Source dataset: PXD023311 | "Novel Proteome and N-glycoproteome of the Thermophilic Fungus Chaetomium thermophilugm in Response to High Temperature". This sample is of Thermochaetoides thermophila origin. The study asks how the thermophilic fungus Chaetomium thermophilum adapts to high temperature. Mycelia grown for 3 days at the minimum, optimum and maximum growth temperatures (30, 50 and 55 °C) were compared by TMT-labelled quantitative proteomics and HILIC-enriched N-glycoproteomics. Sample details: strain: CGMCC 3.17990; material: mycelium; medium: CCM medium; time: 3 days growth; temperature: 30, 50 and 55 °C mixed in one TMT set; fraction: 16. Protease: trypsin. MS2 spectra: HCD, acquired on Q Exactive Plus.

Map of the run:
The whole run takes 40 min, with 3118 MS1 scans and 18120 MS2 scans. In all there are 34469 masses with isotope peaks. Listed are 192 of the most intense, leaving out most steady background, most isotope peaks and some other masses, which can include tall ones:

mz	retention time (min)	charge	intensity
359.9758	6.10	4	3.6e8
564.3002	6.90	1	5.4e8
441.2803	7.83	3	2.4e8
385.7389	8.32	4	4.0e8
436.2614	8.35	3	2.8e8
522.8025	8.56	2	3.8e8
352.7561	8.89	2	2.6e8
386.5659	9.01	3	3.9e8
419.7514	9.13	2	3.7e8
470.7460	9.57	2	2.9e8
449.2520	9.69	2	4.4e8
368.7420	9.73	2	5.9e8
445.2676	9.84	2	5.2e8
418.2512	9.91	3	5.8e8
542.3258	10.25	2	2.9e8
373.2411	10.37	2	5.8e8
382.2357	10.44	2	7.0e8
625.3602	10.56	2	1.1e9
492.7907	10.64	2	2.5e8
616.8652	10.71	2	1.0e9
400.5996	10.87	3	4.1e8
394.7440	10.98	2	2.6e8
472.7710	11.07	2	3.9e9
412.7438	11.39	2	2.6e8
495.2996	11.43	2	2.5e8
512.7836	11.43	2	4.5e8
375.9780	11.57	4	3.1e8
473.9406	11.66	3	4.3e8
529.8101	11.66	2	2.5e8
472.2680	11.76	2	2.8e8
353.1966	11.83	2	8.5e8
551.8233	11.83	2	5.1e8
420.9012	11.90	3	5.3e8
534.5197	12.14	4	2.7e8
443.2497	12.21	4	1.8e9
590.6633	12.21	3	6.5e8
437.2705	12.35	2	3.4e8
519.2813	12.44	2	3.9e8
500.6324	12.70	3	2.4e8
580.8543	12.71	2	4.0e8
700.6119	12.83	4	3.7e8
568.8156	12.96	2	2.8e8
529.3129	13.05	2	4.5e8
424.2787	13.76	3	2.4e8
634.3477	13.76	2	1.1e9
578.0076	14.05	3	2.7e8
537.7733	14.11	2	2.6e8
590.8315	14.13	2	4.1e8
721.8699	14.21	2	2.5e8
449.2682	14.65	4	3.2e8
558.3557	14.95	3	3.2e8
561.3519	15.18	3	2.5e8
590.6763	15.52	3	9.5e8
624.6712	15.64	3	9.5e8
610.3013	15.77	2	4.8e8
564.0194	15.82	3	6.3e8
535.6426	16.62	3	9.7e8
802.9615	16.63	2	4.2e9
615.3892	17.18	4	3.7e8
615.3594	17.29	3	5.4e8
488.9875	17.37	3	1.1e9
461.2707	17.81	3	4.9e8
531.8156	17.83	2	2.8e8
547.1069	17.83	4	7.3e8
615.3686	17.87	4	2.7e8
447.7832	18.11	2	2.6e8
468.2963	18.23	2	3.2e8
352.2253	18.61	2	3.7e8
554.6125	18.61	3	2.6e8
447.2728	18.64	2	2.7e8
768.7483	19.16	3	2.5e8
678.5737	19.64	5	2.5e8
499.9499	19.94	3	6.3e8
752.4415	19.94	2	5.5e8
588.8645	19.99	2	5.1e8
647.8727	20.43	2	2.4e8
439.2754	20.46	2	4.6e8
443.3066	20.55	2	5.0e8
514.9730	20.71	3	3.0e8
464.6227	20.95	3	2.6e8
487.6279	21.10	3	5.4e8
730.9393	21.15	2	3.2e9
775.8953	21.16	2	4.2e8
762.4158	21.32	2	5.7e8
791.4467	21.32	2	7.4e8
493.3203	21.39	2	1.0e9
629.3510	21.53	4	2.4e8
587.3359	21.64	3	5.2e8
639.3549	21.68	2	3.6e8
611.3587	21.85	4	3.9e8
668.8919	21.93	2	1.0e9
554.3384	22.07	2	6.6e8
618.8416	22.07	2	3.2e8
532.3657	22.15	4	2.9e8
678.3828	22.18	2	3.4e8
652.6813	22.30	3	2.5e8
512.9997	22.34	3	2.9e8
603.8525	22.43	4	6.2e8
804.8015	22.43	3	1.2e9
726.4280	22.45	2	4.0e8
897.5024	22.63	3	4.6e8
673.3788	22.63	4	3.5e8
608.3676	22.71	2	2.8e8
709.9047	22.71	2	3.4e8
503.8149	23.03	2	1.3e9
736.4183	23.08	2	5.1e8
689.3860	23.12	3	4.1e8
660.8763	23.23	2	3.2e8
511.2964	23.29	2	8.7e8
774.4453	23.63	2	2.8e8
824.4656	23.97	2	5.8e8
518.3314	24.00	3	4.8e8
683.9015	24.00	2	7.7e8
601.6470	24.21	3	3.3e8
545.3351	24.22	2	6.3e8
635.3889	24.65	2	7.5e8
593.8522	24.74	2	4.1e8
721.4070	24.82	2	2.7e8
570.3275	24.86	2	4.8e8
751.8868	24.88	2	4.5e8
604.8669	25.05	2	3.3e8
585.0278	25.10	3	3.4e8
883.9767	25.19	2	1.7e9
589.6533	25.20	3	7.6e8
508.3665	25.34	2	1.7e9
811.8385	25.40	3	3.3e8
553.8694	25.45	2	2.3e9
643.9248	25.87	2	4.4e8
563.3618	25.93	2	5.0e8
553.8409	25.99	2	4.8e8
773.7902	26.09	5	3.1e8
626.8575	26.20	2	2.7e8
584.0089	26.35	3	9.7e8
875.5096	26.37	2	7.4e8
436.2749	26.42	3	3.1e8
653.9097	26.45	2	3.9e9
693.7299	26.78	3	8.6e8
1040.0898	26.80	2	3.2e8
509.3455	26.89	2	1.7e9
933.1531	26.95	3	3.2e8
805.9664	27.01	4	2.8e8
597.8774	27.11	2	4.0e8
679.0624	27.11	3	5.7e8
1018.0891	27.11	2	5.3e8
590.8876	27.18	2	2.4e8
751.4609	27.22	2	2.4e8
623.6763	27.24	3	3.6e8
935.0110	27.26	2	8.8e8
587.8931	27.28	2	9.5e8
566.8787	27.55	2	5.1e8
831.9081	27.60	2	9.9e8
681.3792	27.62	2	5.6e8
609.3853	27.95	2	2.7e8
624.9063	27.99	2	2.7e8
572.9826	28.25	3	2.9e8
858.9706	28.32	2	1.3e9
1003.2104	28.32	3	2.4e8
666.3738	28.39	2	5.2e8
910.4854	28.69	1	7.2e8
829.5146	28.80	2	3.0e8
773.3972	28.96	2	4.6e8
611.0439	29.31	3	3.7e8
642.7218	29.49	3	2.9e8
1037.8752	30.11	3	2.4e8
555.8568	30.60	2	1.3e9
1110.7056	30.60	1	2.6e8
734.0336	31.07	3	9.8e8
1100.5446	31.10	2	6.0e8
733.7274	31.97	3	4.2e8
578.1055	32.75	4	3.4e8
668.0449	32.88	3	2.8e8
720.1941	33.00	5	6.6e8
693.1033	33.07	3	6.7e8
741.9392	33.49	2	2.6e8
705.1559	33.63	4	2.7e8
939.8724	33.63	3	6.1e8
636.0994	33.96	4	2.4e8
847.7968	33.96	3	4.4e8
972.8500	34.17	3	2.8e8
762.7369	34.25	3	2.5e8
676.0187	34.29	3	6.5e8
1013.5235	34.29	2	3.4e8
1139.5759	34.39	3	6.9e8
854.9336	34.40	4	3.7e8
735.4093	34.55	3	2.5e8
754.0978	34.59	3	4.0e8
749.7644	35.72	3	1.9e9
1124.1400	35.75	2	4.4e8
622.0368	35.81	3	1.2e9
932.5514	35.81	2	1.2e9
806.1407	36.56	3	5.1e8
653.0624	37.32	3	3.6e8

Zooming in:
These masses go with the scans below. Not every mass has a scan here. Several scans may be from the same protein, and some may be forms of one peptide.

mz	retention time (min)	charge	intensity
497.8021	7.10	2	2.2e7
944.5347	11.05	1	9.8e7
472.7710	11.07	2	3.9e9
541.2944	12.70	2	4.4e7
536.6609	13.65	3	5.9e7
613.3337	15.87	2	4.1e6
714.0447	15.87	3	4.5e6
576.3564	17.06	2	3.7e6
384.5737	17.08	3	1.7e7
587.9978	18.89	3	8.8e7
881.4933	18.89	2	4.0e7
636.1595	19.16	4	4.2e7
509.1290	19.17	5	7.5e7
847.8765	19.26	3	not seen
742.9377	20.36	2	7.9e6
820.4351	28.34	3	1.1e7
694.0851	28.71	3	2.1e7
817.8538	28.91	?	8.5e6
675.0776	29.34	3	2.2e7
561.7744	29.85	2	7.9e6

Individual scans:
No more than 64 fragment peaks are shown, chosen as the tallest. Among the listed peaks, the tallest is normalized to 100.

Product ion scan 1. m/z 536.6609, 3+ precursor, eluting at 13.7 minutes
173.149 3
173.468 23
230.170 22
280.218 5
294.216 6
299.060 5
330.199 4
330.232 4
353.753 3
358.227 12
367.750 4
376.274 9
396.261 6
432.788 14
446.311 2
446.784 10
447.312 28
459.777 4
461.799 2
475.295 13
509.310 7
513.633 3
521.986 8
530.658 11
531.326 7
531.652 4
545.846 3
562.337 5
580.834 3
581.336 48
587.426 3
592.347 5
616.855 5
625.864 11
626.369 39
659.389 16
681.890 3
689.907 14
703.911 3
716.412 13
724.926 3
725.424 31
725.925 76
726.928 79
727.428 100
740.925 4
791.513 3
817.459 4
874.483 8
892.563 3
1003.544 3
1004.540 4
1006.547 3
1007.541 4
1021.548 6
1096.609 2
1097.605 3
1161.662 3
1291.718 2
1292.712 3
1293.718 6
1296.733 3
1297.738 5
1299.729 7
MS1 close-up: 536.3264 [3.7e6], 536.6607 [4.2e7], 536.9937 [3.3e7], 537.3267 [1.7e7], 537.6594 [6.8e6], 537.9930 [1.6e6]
Best match: [TMT6plex]-K[TMT6plex]FGTGPDAK[TMT6plex]
Confidence: secure, 99%
Peak annotations:
173.149 3 ?
173.468 23 ?
230.170 22 tag ion
280.218 5 ?
294.216 6 b1^2
299.060 5 ?
330.199 4 y4^2
330.232 4 ?
353.753 3 ?
358.227 12 ?
367.750 4 b2^2
376.274 9 y1
396.261 6 b3^2
432.788 14 ?
446.311 2 ?
446.784 10 b4^2
447.312 28 y2
459.777 4 ?
461.799 2 ?
475.295 13 b5^2
509.310 7 ?
513.633 3 ?
521.986 8 ?
530.658 11 precursor-H2O^3
531.326 7 ?
531.652 4 ?
545.846 3 ?
562.337 5 y3
580.834 3 ?
581.336 48 b7^2
587.426 3 b1
592.347 5 ?
616.855 5 b8^2
625.864 11 ?
626.369 39 ?
659.389 16 y4
681.890 3 ?
689.907 14 ?
703.911 3 ?
716.412 13 y5
724.926 3 ?
725.424 31 ?
725.925 76 ?
726.928 79 ?
727.428 100 ?
740.925 4 ?
791.513 3 b3
817.459 4 y6
874.483 8 y7
892.563 3 b4
1003.544 3 y8-H2O
1004.540 4 y8-H2O 13C
1006.547 3 ?
1007.541 4 ?
1021.548 6 y8
1096.609 2 ?
1097.605 3 ?
1161.662 3 b7
1291.718 2 ?
1292.712 3 ?
1293.718 6 ?
1296.733 3 ?
1297.738 5 ?
1299.729 7 ?

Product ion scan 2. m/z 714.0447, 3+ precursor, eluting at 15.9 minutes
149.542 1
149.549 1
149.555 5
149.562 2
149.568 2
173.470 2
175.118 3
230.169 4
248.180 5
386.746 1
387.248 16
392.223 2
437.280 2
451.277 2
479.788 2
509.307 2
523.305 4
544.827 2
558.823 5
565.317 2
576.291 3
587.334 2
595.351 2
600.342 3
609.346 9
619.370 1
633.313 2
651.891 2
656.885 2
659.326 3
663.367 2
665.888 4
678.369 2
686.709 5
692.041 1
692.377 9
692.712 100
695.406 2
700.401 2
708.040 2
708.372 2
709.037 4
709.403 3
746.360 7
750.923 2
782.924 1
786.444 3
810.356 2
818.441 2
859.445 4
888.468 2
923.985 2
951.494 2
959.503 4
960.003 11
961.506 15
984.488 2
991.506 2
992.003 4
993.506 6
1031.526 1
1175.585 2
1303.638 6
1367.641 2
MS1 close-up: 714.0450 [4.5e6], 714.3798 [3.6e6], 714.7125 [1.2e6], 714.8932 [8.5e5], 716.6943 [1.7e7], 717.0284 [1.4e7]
Best match: [TMT6plex]-AK[TMT6plex]DGAGSATLSM[Oxidation]AMAGAR
Confidence: secure, 99%
Peak annotations:
149.542 1 ?
149.549 1 ?
149.555 5 ?
149.562 2 ?
149.568 2 ?
173.470 2 ?
175.118 3 y1
230.169 4 tag ion
248.180 5 ?
386.746 1 ?
387.248 16 b3^2
392.223 2 ?
437.280 2 ?
451.277 2 b5^2
479.788 2 b6^2
509.307 2 ?
523.305 4 b7^2
544.827 2 ?
558.823 5 b8^2
565.317 2 ?
576.291 3 y6
587.334 2 ?
595.351 2 ?
600.342 3 b9-H2O^2
609.346 9 b9^2
619.370 1 ?
633.313 2 ?
651.891 2 ?
656.885 2 b10-H2O^2
659.326 3 y7-CH4SO
663.367 2 ?
665.888 4 b10^2
678.369 2 ?
686.709 5 ?
692.041 1 ?
692.377 9 ?
692.712 100 precursor-CH4SO^3
695.406 2 ?
700.401 2 b11-H2O^2
708.040 2 precursor-H2O^3
708.372 2 precursor-NH3^3
709.037 4 ?
709.403 3 b11^2
746.360 7 y8-CH4SO
750.923 2 ?
782.924 1 b12^2
786.444 3 ?
810.356 2 y8
818.441 2 b13^2
859.445 4 y9-CH4SO
888.468 2 ?
923.985 2 ?
951.494 2 ?
959.503 4 ?
960.003 11 ?
961.506 15 ?
984.488 2 ?
991.506 2 ?
992.003 4 ?
993.506 6 ?
1031.526 1 y11-CH4SO
1175.585 2 y13-CH4SO
1303.638 6 y15-CH4SO
1367.641 2 y15

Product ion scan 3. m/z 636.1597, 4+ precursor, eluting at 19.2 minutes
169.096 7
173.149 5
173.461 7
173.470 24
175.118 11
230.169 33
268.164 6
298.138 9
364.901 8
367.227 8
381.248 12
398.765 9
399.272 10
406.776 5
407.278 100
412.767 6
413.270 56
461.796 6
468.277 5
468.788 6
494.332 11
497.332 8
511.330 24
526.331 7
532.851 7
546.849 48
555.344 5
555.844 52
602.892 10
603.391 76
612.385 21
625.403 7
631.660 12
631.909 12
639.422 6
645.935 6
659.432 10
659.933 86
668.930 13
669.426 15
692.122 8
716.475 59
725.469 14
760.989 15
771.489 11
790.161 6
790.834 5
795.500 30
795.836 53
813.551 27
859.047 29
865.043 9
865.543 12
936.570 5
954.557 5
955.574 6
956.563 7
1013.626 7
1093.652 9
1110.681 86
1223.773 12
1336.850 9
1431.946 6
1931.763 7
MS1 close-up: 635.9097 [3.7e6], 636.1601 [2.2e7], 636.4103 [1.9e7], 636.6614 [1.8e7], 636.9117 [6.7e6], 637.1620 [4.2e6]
Best match: [TMT6plex]-HTK[TMT6plex]PVAIIIPAEPALK[TMT6plex]R
Confidence: secure, 99%
Peak annotations:
169.096 7 internal PA
173.149 5 ?
173.461 7 ?
173.470 24 ?
175.118 11 y1
230.169 33 tag ion
268.164 6 internal PVA
298.138 9 internal PAE
364.901 8 b6^3
367.227 8 b1
381.248 12 internal PVAI
398.765 9 y5-NH3^2
399.272 10 ?
406.776 5 ?
407.278 100 y5^2
412.767 6 ?
413.270 56 b3^2
461.796 6 b4^2
468.277 5 b2
468.788 6 ?
494.332 11 internal PVAII
497.332 8 ?
511.330 24 b5^2
526.331 7 ?
532.851 7 ?
546.849 48 b6^2
555.344 5 ?
555.844 52 y8^2
602.892 10 ?
603.391 76 b7^2
612.385 21 y9^2
625.403 7 ?
631.660 12 precursor-H2O^4
631.909 12 precursor-NH3^4
639.422 6 ?
645.935 6 ?
659.432 10 ?
659.933 86 b8^2
668.930 13 y10^2
669.426 15 y10^2 13C
692.122 8 y15^3
716.475 59 b9^2
725.469 14 y11^2
760.989 15 y12^2
771.489 11 ?
790.161 6 ?
790.834 5 ?
795.500 30 ?
795.836 53 ?
813.551 27 y5
859.047 29 y14^2
865.043 9 b12^2
865.543 12 b12^2 13C
936.570 5 ?
954.557 5 ?
955.574 6 ?
956.563 7 ?
1013.626 7 y7
1093.652 9 y8-NH3
1110.681 86 y8
1223.773 12 y9
1336.850 9 y10
1431.946 6 b9
1931.763 7 ?

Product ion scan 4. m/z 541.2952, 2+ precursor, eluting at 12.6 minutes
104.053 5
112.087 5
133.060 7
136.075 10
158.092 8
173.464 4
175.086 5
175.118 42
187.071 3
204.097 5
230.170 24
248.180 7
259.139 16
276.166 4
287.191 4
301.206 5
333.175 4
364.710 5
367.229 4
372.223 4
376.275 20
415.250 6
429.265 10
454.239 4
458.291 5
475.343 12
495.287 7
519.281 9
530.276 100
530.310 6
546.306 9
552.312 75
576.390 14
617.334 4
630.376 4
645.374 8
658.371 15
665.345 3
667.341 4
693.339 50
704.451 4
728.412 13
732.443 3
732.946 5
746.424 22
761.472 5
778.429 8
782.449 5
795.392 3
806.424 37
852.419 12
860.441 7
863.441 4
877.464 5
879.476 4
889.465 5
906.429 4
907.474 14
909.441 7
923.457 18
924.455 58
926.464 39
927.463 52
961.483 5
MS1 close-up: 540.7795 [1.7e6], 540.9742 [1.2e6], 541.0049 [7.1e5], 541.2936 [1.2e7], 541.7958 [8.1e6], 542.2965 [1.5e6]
Best match: [TMT6plex]-GQDYLTR
Confidence: secure, 99%
Peak annotations:
104.053 5 ?
112.087 5 imm R-NH3
133.060 7 ?
136.075 10 imm Y
158.092 8 y1-NH3
173.464 4 ?
175.086 5 ?
175.118 42 y1
187.071 3 ?
204.097 5 ?
230.170 24 tag ion
248.180 7 ?
259.139 16 y2-NH3
276.166 4 y2
287.191 4 b1
301.206 5 ?
333.175 4 ?
364.710 5 ?
367.229 4 ?
372.223 4 y3-NH3
376.275 20 ?
415.250 6 b2
429.265 10 ?
454.239 4 ?
458.291 5 ?
475.343 12 ?
495.287 7 ?
519.281 9 ?
530.276 100 b3
530.310 6 ?
546.306 9 ?
552.312 75 y4
576.390 14 ?
617.334 4 ?
630.376 4 ?
645.374 8 ?
658.371 15 ?
665.345 3 a4
667.341 4 y5
693.339 50 b4
704.451 4 ?
728.412 13 ?
732.443 3 ?
732.946 5 ?
746.424 22 ?
761.472 5 ?
778.429 8 a5
782.449 5 ?
795.392 3 y6
806.424 37 b5
852.419 12 ?
860.441 7 ?
863.441 4 ?
877.464 5 ?
879.476 4 a6
889.465 5 b6-H2O
906.429 4 ?
907.474 14 b6
909.441 7 ?
923.457 18 ?
924.455 58 ?
926.464 39 ?
927.463 52 ?
961.483 5 ?

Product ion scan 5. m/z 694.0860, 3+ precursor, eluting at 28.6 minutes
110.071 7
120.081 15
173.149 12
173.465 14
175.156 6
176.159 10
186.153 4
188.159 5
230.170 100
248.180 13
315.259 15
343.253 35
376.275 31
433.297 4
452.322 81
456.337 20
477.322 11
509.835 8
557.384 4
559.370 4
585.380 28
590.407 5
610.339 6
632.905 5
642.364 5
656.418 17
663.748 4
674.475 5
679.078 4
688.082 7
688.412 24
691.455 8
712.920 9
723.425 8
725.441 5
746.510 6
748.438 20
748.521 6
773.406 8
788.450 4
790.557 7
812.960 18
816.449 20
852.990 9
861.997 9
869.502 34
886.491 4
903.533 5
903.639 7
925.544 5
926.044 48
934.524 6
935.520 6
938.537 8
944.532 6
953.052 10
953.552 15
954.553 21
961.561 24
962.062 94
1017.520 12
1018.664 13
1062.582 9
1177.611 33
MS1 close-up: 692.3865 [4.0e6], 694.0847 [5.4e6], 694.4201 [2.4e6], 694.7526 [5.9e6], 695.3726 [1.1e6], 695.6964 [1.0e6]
Best match: unknown

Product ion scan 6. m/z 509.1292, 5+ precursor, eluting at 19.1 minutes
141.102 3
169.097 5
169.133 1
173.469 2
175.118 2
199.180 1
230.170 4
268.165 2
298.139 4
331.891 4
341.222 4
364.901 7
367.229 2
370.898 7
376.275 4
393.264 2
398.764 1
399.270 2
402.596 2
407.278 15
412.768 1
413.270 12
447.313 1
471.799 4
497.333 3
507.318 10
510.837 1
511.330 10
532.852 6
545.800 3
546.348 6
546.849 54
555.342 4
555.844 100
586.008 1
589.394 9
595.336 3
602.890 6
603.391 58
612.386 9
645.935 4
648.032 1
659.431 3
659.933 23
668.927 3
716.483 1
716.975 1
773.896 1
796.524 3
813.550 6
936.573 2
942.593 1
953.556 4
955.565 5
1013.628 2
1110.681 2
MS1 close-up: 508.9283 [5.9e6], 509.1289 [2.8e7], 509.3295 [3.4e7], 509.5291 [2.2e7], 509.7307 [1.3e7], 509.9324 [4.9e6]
The same neutral mass as scan 3, at another charge and at about the same time. The peaks in common include scan 3's y1, y5, y5^2, y7, y8, y8^2, y9^2 and y10^2.
Best match: [TMT6plex]-HTK[TMT6plex]PVAIIIPAEPALK[TMT6plex]R
Confidence: secure, 99%
Peak annotations:
141.102 3 internal PA-CO
169.097 5 internal PA
169.133 1 ?
173.469 2 ?
175.118 2 y1
199.180 1 ?
230.170 4 tag ion
268.165 2 internal PVA
298.139 4 internal PAE
331.891 4 ?
341.222 4 b5^3
364.901 7 b6^3
367.229 2 b1
370.898 7 y8^3
376.275 4 ?
393.264 2 ?
398.764 1 y5-NH3^2
399.270 2 ?
402.596 2 b7^3
407.278 15 y5^2
412.768 1 ?
413.270 12 b3^2
447.313 1 ?
471.799 4 y6^2
497.333 3 ?
507.318 10 y7^2
510.837 1 ?
511.330 10 b5^2
532.852 6 ?
545.800 3 ?
546.348 6 ?
546.849 54 b6^2
555.342 4 ?
555.844 100 y8^2
586.008 1 ?
589.394 9 ?
595.336 3 ?
602.890 6 ?
603.391 58 b7^2
612.386 9 y9^2
645.935 4 ?
648.032 1 ?
659.431 3 ?
659.933 23 b8^2
668.927 3 y10^2
716.483 1 ?
716.975 1 ?
773.896 1 ?
796.524 3 y5-NH3
813.550 6 y5
936.573 2 ?
942.593 1 y6
953.556 4 ?
955.565 5 ?
1013.628 2 y7
1110.681 2 y8

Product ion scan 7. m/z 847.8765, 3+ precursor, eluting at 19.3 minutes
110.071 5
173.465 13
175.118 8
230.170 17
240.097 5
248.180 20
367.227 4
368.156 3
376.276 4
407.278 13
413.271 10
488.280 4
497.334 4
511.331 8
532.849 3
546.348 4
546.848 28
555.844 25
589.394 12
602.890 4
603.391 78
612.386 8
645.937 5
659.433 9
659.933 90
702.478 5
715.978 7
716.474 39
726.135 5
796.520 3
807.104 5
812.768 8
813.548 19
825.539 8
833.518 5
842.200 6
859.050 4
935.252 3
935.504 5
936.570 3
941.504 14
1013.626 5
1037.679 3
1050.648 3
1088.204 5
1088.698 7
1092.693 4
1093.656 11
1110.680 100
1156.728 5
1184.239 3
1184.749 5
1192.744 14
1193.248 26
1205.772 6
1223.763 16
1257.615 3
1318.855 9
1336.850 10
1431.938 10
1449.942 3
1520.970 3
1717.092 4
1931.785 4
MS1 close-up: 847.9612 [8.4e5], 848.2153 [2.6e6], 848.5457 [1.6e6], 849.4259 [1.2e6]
The same neutral mass as scan 6, in a different charge state and at about the same time. The peaks in common include scan 6's b8^2, y1, y5, y5^2, y7, y8, y8^2 and y9^2.
Best match: [TMT6plex]-HTK[TMT6plex]PVAIIIPAEPALK[TMT6plex]R
Confidence: secure, 99%
Peak annotations:
110.071 5 imm H
173.465 13 ?
175.118 8 y1
230.170 17 tag ion
240.097 5 ?
248.180 20 ?
367.227 4 b1
368.156 3 ?
376.276 4 ?
407.278 13 y5^2
413.271 10 b3^2
488.280 4 ?
497.334 4 ?
511.331 8 b5^2
532.849 3 ?
546.348 4 ?
546.848 28 b6^2
555.844 25 y8^2
589.394 12 ?
602.890 4 ?
603.391 78 b7^2
612.386 8 y9^2
645.937 5 ?
659.433 9 ?
659.933 90 b8^2
702.478 5 ?
715.978 7 ?
716.474 39 b9^2
726.135 5 ?
796.520 3 y5-NH3
807.104 5 ?
812.768 8 ?
813.548 19 y5
825.539 8 b3
833.518 5 ?
842.200 6 precursor-NH3^3
859.050 4 y14^2
935.252 3 ?
935.504 5 ?
936.570 3 ?
941.504 14 ?
1013.626 5 y7
1037.679 3 y15^2
1050.648 3 ?
1088.204 5 y16^2
1088.698 7 y16^2 13C
1092.693 4 b6
1093.656 11 y8-NH3
1110.680 100 y8
1156.728 5 ?
1184.239 3 ?
1184.749 5 ?
1192.744 14 ?
1193.248 26 ?
1205.772 6 b7
1223.763 16 y9
1257.615 3 ?
1318.855 9 b8
1336.850 10 y10
1431.938 10 b9
1449.942 3 y11
1520.970 3 y12
1717.092 4 y14
1931.785 4 ?

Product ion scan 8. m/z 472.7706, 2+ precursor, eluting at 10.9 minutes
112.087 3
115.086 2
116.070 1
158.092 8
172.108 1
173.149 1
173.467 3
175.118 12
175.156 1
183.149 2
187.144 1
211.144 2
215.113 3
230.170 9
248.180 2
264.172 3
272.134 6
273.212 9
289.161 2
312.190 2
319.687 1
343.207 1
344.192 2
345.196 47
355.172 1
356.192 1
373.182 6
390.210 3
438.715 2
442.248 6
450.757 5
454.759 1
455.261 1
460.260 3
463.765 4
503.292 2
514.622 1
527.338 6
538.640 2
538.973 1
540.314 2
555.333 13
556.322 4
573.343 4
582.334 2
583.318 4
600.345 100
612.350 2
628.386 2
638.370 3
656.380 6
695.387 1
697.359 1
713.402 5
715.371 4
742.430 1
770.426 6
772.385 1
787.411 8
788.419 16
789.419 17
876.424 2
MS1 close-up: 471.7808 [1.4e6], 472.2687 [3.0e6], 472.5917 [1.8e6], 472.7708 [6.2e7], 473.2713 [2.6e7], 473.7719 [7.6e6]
Best match: [TMT6plex]-DPITGGR
Confidence: secure, 99%
Peak annotations:
112.087 3 imm R-NH3
115.086 2 ?
116.070 1 ?
158.092 8 y1-NH3
172.108 1 ?
173.149 1 ?
173.467 3 ?
175.118 12 y1
175.156 1 ?
183.149 2 internal PI-CO
187.144 1 ?
211.144 2 internal PI
215.113 3 y2-NH3
230.170 9 tag ion
248.180 2 ?
264.172 3 ?
272.134 6 y3-NH3
273.212 9 ?
289.161 2 y3
312.190 2 internal PIT
319.687 1 ?
343.207 1 ?
344.192 2 ?
345.196 47 b1
355.172 1 ?
356.192 1 ?
373.182 6 y4-NH3
390.210 3 y4
438.715 2 ?
442.248 6 b2
450.757 5 ?
454.759 1 ?
455.261 1 ?
460.260 3 ?
463.765 4 precursor-H2O^2
503.292 2 y5
514.622 1 ?
527.338 6 a3
538.640 2 ?
538.973 1 ?
540.314 2 ?
555.333 13 b3
556.322 4 ?
573.343 4 ?
582.334 2 y6-H2O
583.318 4 y6-NH3
600.345 100 y6
612.350 2 ?
628.386 2 a4
638.370 3 b4-H2O
656.380 6 b4
695.387 1 b5-H2O
697.359 1 ?
713.402 5 b5
715.371 4 ?
742.430 1 a6
770.426 6 b6
772.385 1 ?
787.411 8 ?
788.419 16 ?
789.419 17 ?
876.424 2 ?

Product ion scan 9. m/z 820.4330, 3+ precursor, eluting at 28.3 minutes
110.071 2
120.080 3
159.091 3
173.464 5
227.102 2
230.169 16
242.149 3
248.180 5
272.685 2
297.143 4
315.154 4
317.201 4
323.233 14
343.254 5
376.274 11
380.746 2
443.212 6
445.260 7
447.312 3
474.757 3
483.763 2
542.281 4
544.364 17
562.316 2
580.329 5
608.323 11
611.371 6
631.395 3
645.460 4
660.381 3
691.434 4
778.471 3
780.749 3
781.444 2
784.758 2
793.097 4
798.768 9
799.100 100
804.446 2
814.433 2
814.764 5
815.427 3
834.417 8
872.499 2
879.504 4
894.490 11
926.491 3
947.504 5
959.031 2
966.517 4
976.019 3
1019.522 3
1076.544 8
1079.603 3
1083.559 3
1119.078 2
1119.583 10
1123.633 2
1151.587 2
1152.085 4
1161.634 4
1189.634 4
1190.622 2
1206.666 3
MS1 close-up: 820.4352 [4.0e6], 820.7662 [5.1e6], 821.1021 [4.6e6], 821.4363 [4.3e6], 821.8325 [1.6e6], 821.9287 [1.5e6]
Best match: [TMT6plex]-SQYPEIEIM[Oxidation]SFEDLRK[TMT6plex]
Confidence: secure, 99%
Peak annotations:
110.071 2 ?
120.080 3 imm F
159.091 3 ?
173.464 5 ?
227.102 2 ?
230.169 16 tag ion
242.149 3 ?
248.180 5 ?
272.685 2 ?
297.143 4 ?
315.154 4 ?
317.201 4 b1
323.233 14 y3^2
343.254 5 ?
376.274 11 y1
380.746 2 y4^2
443.212 6 ?
445.260 7 b2
447.312 3 ?
474.757 3 ?
483.763 2 ?
542.281 4 ?
544.364 17 ?
562.316 2 y7^2
580.329 5 a3
608.323 11 b3
611.371 6 ?
631.395 3 ?
645.460 4 y3
660.381 3 ?
691.434 4 ?
778.471 3 ?
780.749 3 ?
781.444 2 ?
784.758 2 ?
793.097 4 ?
798.768 9 ?
799.100 100 precursor-CH4SO^3
804.446 2 ?
814.433 2 precursor-H2O^3
814.764 5 precursor-NH3^3
815.427 3 ?
834.417 8 b5
872.499 2 y5-NH3
879.504 4 ?
894.490 11 y13-CH4SO^2
926.491 3 y13^2
947.504 5 b6
959.031 2 ?
966.517 4 ?
976.019 3 ?
1019.522 3 ?
1076.544 8 b7
1079.603 3 ?
1083.559 3 ?
1119.078 2 ?
1119.583 10 ?
1123.633 2 y7
1151.587 2 ?
1152.085 4 ?
1161.634 4 a8
1189.634 4 b8
1190.622 2 ?
1206.666 3 y8-CH4SO

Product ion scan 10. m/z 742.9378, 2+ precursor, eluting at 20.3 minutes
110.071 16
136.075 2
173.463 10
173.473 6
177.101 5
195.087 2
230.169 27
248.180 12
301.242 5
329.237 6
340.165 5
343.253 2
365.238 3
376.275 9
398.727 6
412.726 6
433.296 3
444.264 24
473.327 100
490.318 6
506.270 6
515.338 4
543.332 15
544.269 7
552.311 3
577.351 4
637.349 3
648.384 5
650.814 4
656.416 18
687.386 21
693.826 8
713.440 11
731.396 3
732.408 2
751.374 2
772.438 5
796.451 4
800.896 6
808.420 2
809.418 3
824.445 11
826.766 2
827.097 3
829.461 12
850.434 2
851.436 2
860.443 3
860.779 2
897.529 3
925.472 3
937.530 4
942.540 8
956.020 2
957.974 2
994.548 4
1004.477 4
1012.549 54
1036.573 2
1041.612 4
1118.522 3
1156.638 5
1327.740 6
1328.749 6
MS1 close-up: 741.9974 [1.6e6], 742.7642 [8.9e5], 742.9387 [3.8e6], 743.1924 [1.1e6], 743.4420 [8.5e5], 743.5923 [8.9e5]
Best match: [TMT6plex]-VDVLGPSDPK[TMT6plex]
Confidence: secure, 99%
Peak annotations:
110.071 16 ?
136.075 2 ?
173.463 10 ?
173.473 6 ?
177.101 5 ?
195.087 2 ?
230.169 27 tag ion
248.180 12 ?
301.242 5 a1
329.237 6 b1
340.165 5 ?
343.253 2 ?
365.238 3 ?
376.275 9 y1
398.727 6 ?
412.726 6 ?
433.296 3 ?
444.264 24 b2
473.327 100 y2
490.318 6 ?
506.270 6 ?
515.338 4 a3
543.332 15 b3
544.269 7 ?
552.311 3 ?
577.351 4 ?
637.349 3 ?
648.384 5 ?
650.814 4 ?
656.416 18 b4
687.386 21 ?
693.826 8 ?
713.440 11 b5
731.396 3 ?
732.408 2 ?
751.374 2 ?
772.438 5 y5
796.451 4 ?
800.896 6 ?
808.420 2 ?
809.418 3 ?
824.445 11 ?
826.766 2 ?
827.097 3 ?
829.461 12 y6
850.434 2 ?
851.436 2 ?
860.443 3 ?
860.779 2 ?
897.529 3 b7
925.472 3 ?
937.530 4 ?
942.540 8 y7
956.020 2 ?
957.974 2 ?
994.548 4 ?
1004.477 4 ?
1012.549 54 b8
1036.573 2 ?
1041.612 4 y8
1118.522 3 ?
1156.638 5 y9
1327.740 6 ?
1328.749 6 ?

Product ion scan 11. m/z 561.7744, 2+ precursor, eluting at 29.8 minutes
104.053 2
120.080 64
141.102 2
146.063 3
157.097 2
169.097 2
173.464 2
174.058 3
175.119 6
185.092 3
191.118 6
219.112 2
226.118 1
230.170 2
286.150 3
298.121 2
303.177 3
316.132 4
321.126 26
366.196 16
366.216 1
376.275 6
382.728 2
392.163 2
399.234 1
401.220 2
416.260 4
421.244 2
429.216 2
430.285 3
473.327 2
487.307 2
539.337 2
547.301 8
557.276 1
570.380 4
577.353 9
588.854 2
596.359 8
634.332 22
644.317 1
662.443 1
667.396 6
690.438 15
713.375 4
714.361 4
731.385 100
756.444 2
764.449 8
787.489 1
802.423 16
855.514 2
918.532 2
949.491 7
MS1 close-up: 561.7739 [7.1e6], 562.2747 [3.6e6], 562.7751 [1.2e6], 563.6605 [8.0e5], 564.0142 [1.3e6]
Best match: [Acetyl]-MFAPSMIQR
Confidence: secure, 99%
Peak annotations:
104.053 2 imm M
120.080 64 imm F
141.102 2 internal AP-CO
146.063 3 a1
157.097 2 internal PS-CO
169.097 2 internal AP
173.464 2 ?
174.058 3 b1
175.119 6 y1
185.092 3 internal PS
191.118 6 internal FA-CO
219.112 2 internal FA
226.118 1 ?
230.170 2 ?
286.150 3 y2-NH3
298.121 2 internal PSM-H2O
303.177 3 y2
316.132 4 internal PSM
321.126 26 b2
366.196 16 y6^2
366.216 1 ?
376.275 6 ?
382.728 2 ?
392.163 2 b3
399.234 1 y3-NH3
401.220 2 ?
416.260 4 y3
421.244 2 ?
429.216 2 internal PSMI
430.285 3 ?
473.327 2 ?
487.307 2 ?
539.337 2 ?
547.301 8 y4
557.276 1 internal PSMIQ
570.380 4 ?
577.353 9 ?
588.854 2 ?
596.359 8 ?
634.332 22 y5
644.317 1 ?
662.443 1 ?
667.396 6 ?
690.438 15 ?
713.375 4 y6-H2O
714.361 4 y6-NH3
731.385 100 y6
756.444 2 ?
764.449 8 ?
787.489 1 ?
802.423 16 y7
855.514 2 ?
918.532 2 ?
949.491 7 y8
Likely also present: [TMT6plex]-TVFLPMPAGYK[TMT6plex], 3+, precursor 561.33. Ions: y1 376.28, b2 430.29, y2 539.34, b3 577.35, y3 596.36, y4 667.40, b4 690.44, y5 764.45, b5 787.49, b6 918.53

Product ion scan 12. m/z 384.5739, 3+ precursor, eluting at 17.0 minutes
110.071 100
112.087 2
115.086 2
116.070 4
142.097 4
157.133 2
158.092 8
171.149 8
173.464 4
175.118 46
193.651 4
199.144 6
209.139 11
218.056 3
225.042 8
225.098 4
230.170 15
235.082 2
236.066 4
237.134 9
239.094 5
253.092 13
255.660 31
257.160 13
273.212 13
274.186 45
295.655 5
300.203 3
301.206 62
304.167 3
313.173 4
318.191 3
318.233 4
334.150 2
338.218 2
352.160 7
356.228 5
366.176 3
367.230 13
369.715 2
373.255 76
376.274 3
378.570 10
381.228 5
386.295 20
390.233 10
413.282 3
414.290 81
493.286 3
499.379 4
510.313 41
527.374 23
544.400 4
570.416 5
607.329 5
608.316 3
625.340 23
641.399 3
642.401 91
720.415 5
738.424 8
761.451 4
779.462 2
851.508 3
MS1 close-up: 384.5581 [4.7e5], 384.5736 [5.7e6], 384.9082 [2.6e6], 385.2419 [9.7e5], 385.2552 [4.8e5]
Best match: [TMT6plex]-AILDHVVR
Confidence: secure, 99%
Peak annotations:
110.071 100 imm H
112.087 2 imm R-NH3
115.086 2 ?
116.070 4 ?
142.097 4 ?
157.133 2 ?
158.092 8 y1-NH3
171.149 8 internal VV-CO
173.464 4 ?
175.118 46 y1
193.651 4 ?
199.144 6 internal VV
209.139 11 internal HV-CO
218.056 3 ?
225.042 8 ?
225.098 4 internal DH-CO
230.170 15 tag ion
235.082 2 ?
236.066 4 ?
237.134 9 internal HV
239.094 5 ?
253.092 13 internal DH
255.660 31 y4^2
257.160 13 y2-NH3
273.212 13 a1
274.186 45 y2
295.655 5 ?
300.203 3 ?
301.206 62 b1
304.167 3 y5-H2O^2
313.173 4 y5^2
318.191 3 ?
318.233 4 ?
334.150 2 ?
338.218 2 ?
352.160 7 internal DHV
356.228 5 y3-NH3
366.176 3 internal LDH
367.230 13 ?
369.715 2 y6^2
373.255 76 y3
376.274 3 ?
378.570 10 precursor-H2O^3
381.228 5 b5-H2O^2
386.295 20 a2
390.233 10 b5^2
413.282 3 ?
414.290 81 b2
493.286 3 y4-NH3
499.379 4 a3
510.313 41 y4
527.374 23 b3
544.400 4 ?
570.416 5 ?
607.329 5 y5-H2O
608.316 3 y5-NH3
625.340 23 y5
641.399 3 ?
642.401 91 b4
720.415 5 y6-H2O
738.424 8 y6
761.451 4 b5-H2O
779.462 2 b5
851.508 3 y7

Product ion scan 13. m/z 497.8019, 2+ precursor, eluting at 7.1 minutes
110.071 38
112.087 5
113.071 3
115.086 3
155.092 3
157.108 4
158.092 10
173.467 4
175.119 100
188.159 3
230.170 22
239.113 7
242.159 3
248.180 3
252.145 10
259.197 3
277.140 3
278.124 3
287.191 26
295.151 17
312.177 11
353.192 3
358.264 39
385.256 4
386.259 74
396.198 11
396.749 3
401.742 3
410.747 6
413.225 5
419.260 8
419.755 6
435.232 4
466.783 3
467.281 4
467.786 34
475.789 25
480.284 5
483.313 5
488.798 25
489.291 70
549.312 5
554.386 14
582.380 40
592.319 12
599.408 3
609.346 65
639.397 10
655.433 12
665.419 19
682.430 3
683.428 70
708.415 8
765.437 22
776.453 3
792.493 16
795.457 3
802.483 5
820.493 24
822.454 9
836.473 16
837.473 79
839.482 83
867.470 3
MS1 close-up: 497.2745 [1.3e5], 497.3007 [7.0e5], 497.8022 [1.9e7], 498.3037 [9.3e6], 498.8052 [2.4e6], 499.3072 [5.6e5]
Best match: [TMT6plex]-GVPVTHR
Confidence: secure, 99%
Peak annotations:
110.071 38 imm H
112.087 5 imm R-NH3
113.071 3 ?
115.086 3 ?
155.092 3 ?
157.108 4 y1-H2O
158.092 10 y1-NH3
173.467 4 ?
175.119 100 y1
188.159 3 ?
230.170 22 tag ion
239.113 7 internal TH
242.159 3 ?
248.180 3 ?
252.145 10 ?
259.197 3 a1
277.140 3 ?
278.124 3 ?
287.191 26 b1
295.151 17 y2-NH3
312.177 11 y2
353.192 3 ?
358.264 39 a2
385.256 4 ?
386.259 74 b2
396.198 11 y3-NH3
396.749 3 ?
401.742 3 b6-H2O^2
410.747 6 b6^2
413.225 5 y3
419.260 8 ?
419.755 6 ?
435.232 4 internal PVTH
466.783 3 ?
467.281 4 ?
467.786 34 ?
475.789 25 ?
480.284 5 ?
483.313 5 b3
488.798 25 precursor-H2O^2
489.291 70 precursor-NH3^2
549.312 5 ?
554.386 14 a4
582.380 40 b4
592.319 12 y5-NH3
599.408 3 ?
609.346 65 y5
639.397 10 ?
655.433 12 a5
665.419 19 b5-H2O
682.430 3 ?
683.428 70 b5
708.415 8 y6
765.437 22 ?
776.453 3 ?
792.493 16 a6
795.457 3 ?
802.483 5 b6-H2O
820.493 24 b6
822.454 9 ?
836.473 16 ?
837.473 79 ?
839.482 83 ?
867.470 3 ?

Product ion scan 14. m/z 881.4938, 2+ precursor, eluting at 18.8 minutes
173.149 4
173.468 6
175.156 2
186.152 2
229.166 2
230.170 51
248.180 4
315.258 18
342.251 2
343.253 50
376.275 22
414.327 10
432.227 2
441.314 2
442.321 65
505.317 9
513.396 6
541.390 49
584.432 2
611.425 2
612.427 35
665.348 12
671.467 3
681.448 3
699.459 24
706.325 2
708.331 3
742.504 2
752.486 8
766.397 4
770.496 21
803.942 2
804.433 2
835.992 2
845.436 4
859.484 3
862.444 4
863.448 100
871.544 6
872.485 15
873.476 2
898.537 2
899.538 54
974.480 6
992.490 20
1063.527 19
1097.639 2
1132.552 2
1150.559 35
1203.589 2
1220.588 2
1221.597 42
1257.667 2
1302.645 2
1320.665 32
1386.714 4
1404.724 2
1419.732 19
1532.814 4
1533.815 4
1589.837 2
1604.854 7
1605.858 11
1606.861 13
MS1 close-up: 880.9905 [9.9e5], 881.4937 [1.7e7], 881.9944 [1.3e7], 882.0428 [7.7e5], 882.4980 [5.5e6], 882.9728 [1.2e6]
Best match: [TMT6plex]-LVVASAEPTC[Carbamidomethyl]Q[Deamidated]K[TMT6plex]
Confidence: secure, 99%
Peak annotations:
173.149 4 ?
173.468 6 ?
175.156 2 ?
186.152 2 ?
229.166 2 ?
230.170 51 tag ion
248.180 4 ?
315.258 18 a1
342.251 2 ?
343.253 50 b1
376.275 22 y1
414.327 10 a2
432.227 2 ?
441.314 2 ?
442.321 65 b2
505.317 9 y2
513.396 6 a3
541.390 49 b3
584.432 2 a4
611.425 2 ?
612.427 35 b4
665.348 12 y3
671.467 3 a5
681.448 3 b5-H2O
699.459 24 b5
706.325 2 ?
708.331 3 ?
742.504 2 a6
752.486 8 b6-H2O
766.397 4 y4
770.496 21 b6
803.942 2 ?
804.433 2 ?
835.992 2 ?
845.436 4 y5-H2O
859.484 3 ?
862.444 4 ?
863.448 100 y5
871.544 6 a7
872.485 15 precursor-H2O^2
873.476 2 ?
898.537 2 ?
899.538 54 b7
974.480 6 y6-H2O
992.490 20 y6
1063.527 19 y7
1097.639 2 b9
1132.552 2 y8-H2O
1150.559 35 y8
1203.589 2 y9-H2O
1220.588 2 ?
1221.597 42 y9
1257.667 2 b10
1302.645 2 y10-H2O
1320.665 32 y10
1386.714 4 b11
1404.724 2 ?
1419.732 19 y11
1532.814 4 ?
1533.815 4 ?
1589.837 2 ?
1604.854 7 ?
1605.858 11 ?
1606.861 13 ?

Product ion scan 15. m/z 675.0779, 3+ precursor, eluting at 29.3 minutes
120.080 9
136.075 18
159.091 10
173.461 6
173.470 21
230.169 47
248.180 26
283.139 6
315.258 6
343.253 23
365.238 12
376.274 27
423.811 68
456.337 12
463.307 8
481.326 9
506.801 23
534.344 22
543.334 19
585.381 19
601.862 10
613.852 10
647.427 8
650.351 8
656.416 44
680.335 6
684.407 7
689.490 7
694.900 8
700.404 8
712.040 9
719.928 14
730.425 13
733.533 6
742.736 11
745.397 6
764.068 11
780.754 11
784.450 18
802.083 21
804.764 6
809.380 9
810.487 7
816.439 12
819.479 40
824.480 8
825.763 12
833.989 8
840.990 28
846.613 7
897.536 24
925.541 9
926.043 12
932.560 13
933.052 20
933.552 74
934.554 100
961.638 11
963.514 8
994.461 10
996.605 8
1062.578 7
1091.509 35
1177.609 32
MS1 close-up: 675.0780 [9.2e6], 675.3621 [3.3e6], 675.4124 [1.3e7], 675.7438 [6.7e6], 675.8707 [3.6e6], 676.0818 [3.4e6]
Best match: [TMT6plex]-LLEAC[Carbamidomethyl]FVDLK[TMT6plex]K[TMT6plex]
Confidence: secure, 99%
Peak annotations:
120.080 9 imm F
136.075 18 ?
159.091 10 ?
173.461 6 ?
173.470 21 ?
230.169 47 tag ion
248.180 26 ?
283.139 6 ?
315.258 6 a1
343.253 23 b1
365.238 12 ?
376.274 27 y1
423.811 68 y3^2
456.337 12 b2
463.307 8 ?
481.326 9 y4^2
506.801 23 ?
534.344 22 ?
543.334 19 ?
585.381 19 b3
601.862 10 ?
613.852 10 ?
647.427 8 ?
650.351 8 ?
656.416 44 b4
680.335 6 ?
684.407 7 y7^2
689.490 7 ?
694.900 8 ?
700.404 8 ?
712.040 9 ?
719.928 14 y8^2
730.425 13 ?
733.533 6 y2
742.736 11 ?
745.397 6 ?
764.068 11 ?
780.754 11 ?
784.450 18 y9^2
802.083 21 ?
804.764 6 ?
809.380 9 ?
810.487 7 ?
816.439 12 b5
819.479 40 ?
824.480 8 b10^2
825.763 12 ?
833.989 8 ?
840.990 28 y10^2
846.613 7 y3
897.536 24 ?
925.541 9 ?
926.043 12 ?
932.560 13 ?
933.052 20 ?
933.552 74 ?
934.554 100 ?
961.638 11 y4
963.514 8 b6
994.461 10 ?
996.605 8 ?
1062.578 7 b7
1091.509 35 ?
1177.609 32 b8
Likely also present: [TMT6plex]-ALEIYLPGQEEVYNR, 3+, precursor 675.03. Ions: b3 543.33, y5 680.34, y6 809.38, b5 819.48, b6 932.56, y8 994.46, y9 1091.51

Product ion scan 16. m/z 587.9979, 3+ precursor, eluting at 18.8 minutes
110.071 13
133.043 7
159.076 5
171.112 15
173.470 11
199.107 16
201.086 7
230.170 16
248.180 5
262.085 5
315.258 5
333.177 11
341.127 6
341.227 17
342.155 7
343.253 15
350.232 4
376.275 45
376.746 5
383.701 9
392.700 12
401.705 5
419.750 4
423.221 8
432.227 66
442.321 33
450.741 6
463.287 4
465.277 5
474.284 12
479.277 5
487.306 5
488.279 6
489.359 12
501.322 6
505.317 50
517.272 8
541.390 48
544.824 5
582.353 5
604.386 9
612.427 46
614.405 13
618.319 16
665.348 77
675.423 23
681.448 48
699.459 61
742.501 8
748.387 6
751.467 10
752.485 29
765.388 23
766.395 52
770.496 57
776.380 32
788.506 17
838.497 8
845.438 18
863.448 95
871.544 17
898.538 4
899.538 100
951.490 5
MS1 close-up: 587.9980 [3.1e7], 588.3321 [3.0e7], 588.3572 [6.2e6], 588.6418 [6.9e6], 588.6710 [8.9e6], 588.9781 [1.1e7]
The same neutral mass as scan 14, in a different charge state and at about the same time. The peaks in common include scan 14's b5, b6, b7, y1, y2, y3, y4 and y5.
Best match: [TMT6plex]-LVVASAEPTC[Carbamidomethyl]Q[Deamidated]K[TMT6plex]
Confidence: secure, 99%
Peak annotations:
110.071 13 ?
133.043 7 imm C(cam)
159.076 5 internal AS
171.112 15 internal VA
173.470 11 ?
199.107 16 internal PT
201.086 7 internal AE
230.170 16 tag ion
248.180 5 ?
262.085 5 internal TC[Carbamidomethyl]
315.258 5 a1
333.177 11 y3^2
341.127 6 ?
341.227 17 ?
342.155 7 ?
343.253 15 b1
350.232 4 ?
376.275 45 y1
376.746 5 ?
383.701 9 y4^2
392.700 12 ?
401.705 5 ?
419.750 4 ?
423.221 8 y5-H2O^2
432.227 66 y5^2
442.321 33 b2
450.741 6 ?
463.287 4 ?
465.277 5 ?
474.284 12 ?
479.277 5 ?
487.306 5 y2-H2O
488.279 6 ?
489.359 12 ?
501.322 6 ?
505.317 50 y2
517.272 8 ?
541.390 48 b3
544.824 5 ?
582.353 5 ?
604.386 9 ?
612.427 46 b4
614.405 13 ?
618.319 16 ?
665.348 77 y3
675.423 23 ?
681.448 48 b5-H2O
699.459 61 b5
742.501 8 a6
748.387 6 y4-H2O
751.467 10 ?
752.485 29 b6-H2O
765.388 23 ?
766.395 52 y4
770.496 57 b6
776.380 32 ?
788.506 17 ?
838.497 8 ?
845.438 18 y5-H2O
863.448 95 y5
871.544 17 a7
898.538 4 ?
899.538 100 b7
951.490 5 ?

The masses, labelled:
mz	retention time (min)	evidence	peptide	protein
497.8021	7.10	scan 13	[TMT6plex]-GVPVTHR	AMP-dependent synthetase/ligase domain-containing protein (G0S3P9)
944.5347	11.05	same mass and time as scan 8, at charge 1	[TMT6plex]-DPITGGR	Bys1 family protein (G0S763)
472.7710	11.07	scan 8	[TMT6plex]-DPITGGR	Bys1 family protein (G0S763)
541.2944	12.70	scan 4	[TMT6plex]-GQDYLTR	Signal peptidase complex catalytic subunit SEC11 (G0S718)
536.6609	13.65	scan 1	[TMT6plex]-K[TMT6plex]FGTGPDAK[TMT6plex]	Signal peptidase complex catalytic subunit SEC11 (G0S718)
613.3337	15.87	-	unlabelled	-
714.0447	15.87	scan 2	[TMT6plex]-AK[TMT6plex]DGAGSATLSM[Oxidation]AMAGAR	Malate dehydrogenase (G0S4Z3)
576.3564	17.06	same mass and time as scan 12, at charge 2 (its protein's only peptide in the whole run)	[TMT6plex]-AILDHVVR	Uncharacterized protein (G0SC21) (rests on one peptide)
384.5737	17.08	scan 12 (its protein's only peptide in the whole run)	[TMT6plex]-AILDHVVR	Uncharacterized protein (G0SC21) (rests on one peptide)
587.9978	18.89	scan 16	[TMT6plex]-LVVASAEPTC[Carbamidomethyl]Q[Deamidated]K[TMT6plex]	Bys1 family protein (G0S763)
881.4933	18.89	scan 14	[TMT6plex]-LVVASAEPTC[Carbamidomethyl]Q[Deamidated]K[TMT6plex]	Bys1 family protein (G0S763)
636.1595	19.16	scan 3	[TMT6plex]-HTK[TMT6plex]PVAIIIPAEPALK[TMT6plex]R	AMP-dependent synthetase/ligase domain-containing protein (G0S3P9)
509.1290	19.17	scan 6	[TMT6plex]-HTK[TMT6plex]PVAIIIPAEPALK[TMT6plex]R	AMP-dependent synthetase/ligase domain-containing protein (G0S3P9)
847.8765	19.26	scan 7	[TMT6plex]-HTK[TMT6plex]PVAIIIPAEPALK[TMT6plex]R	AMP-dependent synthetase/ligase domain-containing protein (G0S3P9)
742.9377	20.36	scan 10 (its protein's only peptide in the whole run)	[TMT6plex]-VDVLGPSDPK[TMT6plex]	asparagine--tRNA ligase (G0S2F5) (rests on one peptide)
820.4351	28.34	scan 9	[TMT6plex]-SQYPEIEIM[Oxidation]SFEDLRK[TMT6plex]	AMP-dependent synthetase/ligase domain-containing protein (G0S3P9)
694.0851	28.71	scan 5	unlabelled	-
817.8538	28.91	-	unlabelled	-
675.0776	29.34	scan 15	[TMT6plex]-LLEAC[Carbamidomethyl]FVDLK[TMT6plex]K[TMT6plex]	Malate dehydrogenase (G0S4Z3)
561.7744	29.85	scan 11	[Acetyl]-MFAPSMIQR	Malate dehydrogenase (G0S4Z3)

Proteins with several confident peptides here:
- Scans 1 and 4: 2 peptides of Signal peptidase complex catalytic subunit SEC11 (CTHT_0035830, G0S718, Chaetomium thermophilum). These scans cover residues 95-103 and 122-128 of its 383 residues.
- Scans 2, 11 and 15: 3 peptides of Malate dehydrogenase (CTHT_0032190, G0S4Z3, Chaetomium thermophilum). These scans cover residues 1-9, 233-250 and 311-321 of its 336 residues.
- Scans 3, 6, 7, 9 and 13: 3 peptides of AMP-dependent synthetase/ligase domain-containing protein (CTHT_0030170, G0S3P9, Chaetomium thermophilum). These scans cover residues 229-244, 276-282 and 592-608 of its 694 residues.
- Scans 8, 14 and 16: 2 peptides of Bys1 family protein (CTHT_0027570, G0S763, Chaetomium thermophilum). These scans cover residues 61-67 and 114-125 of its 155 residues.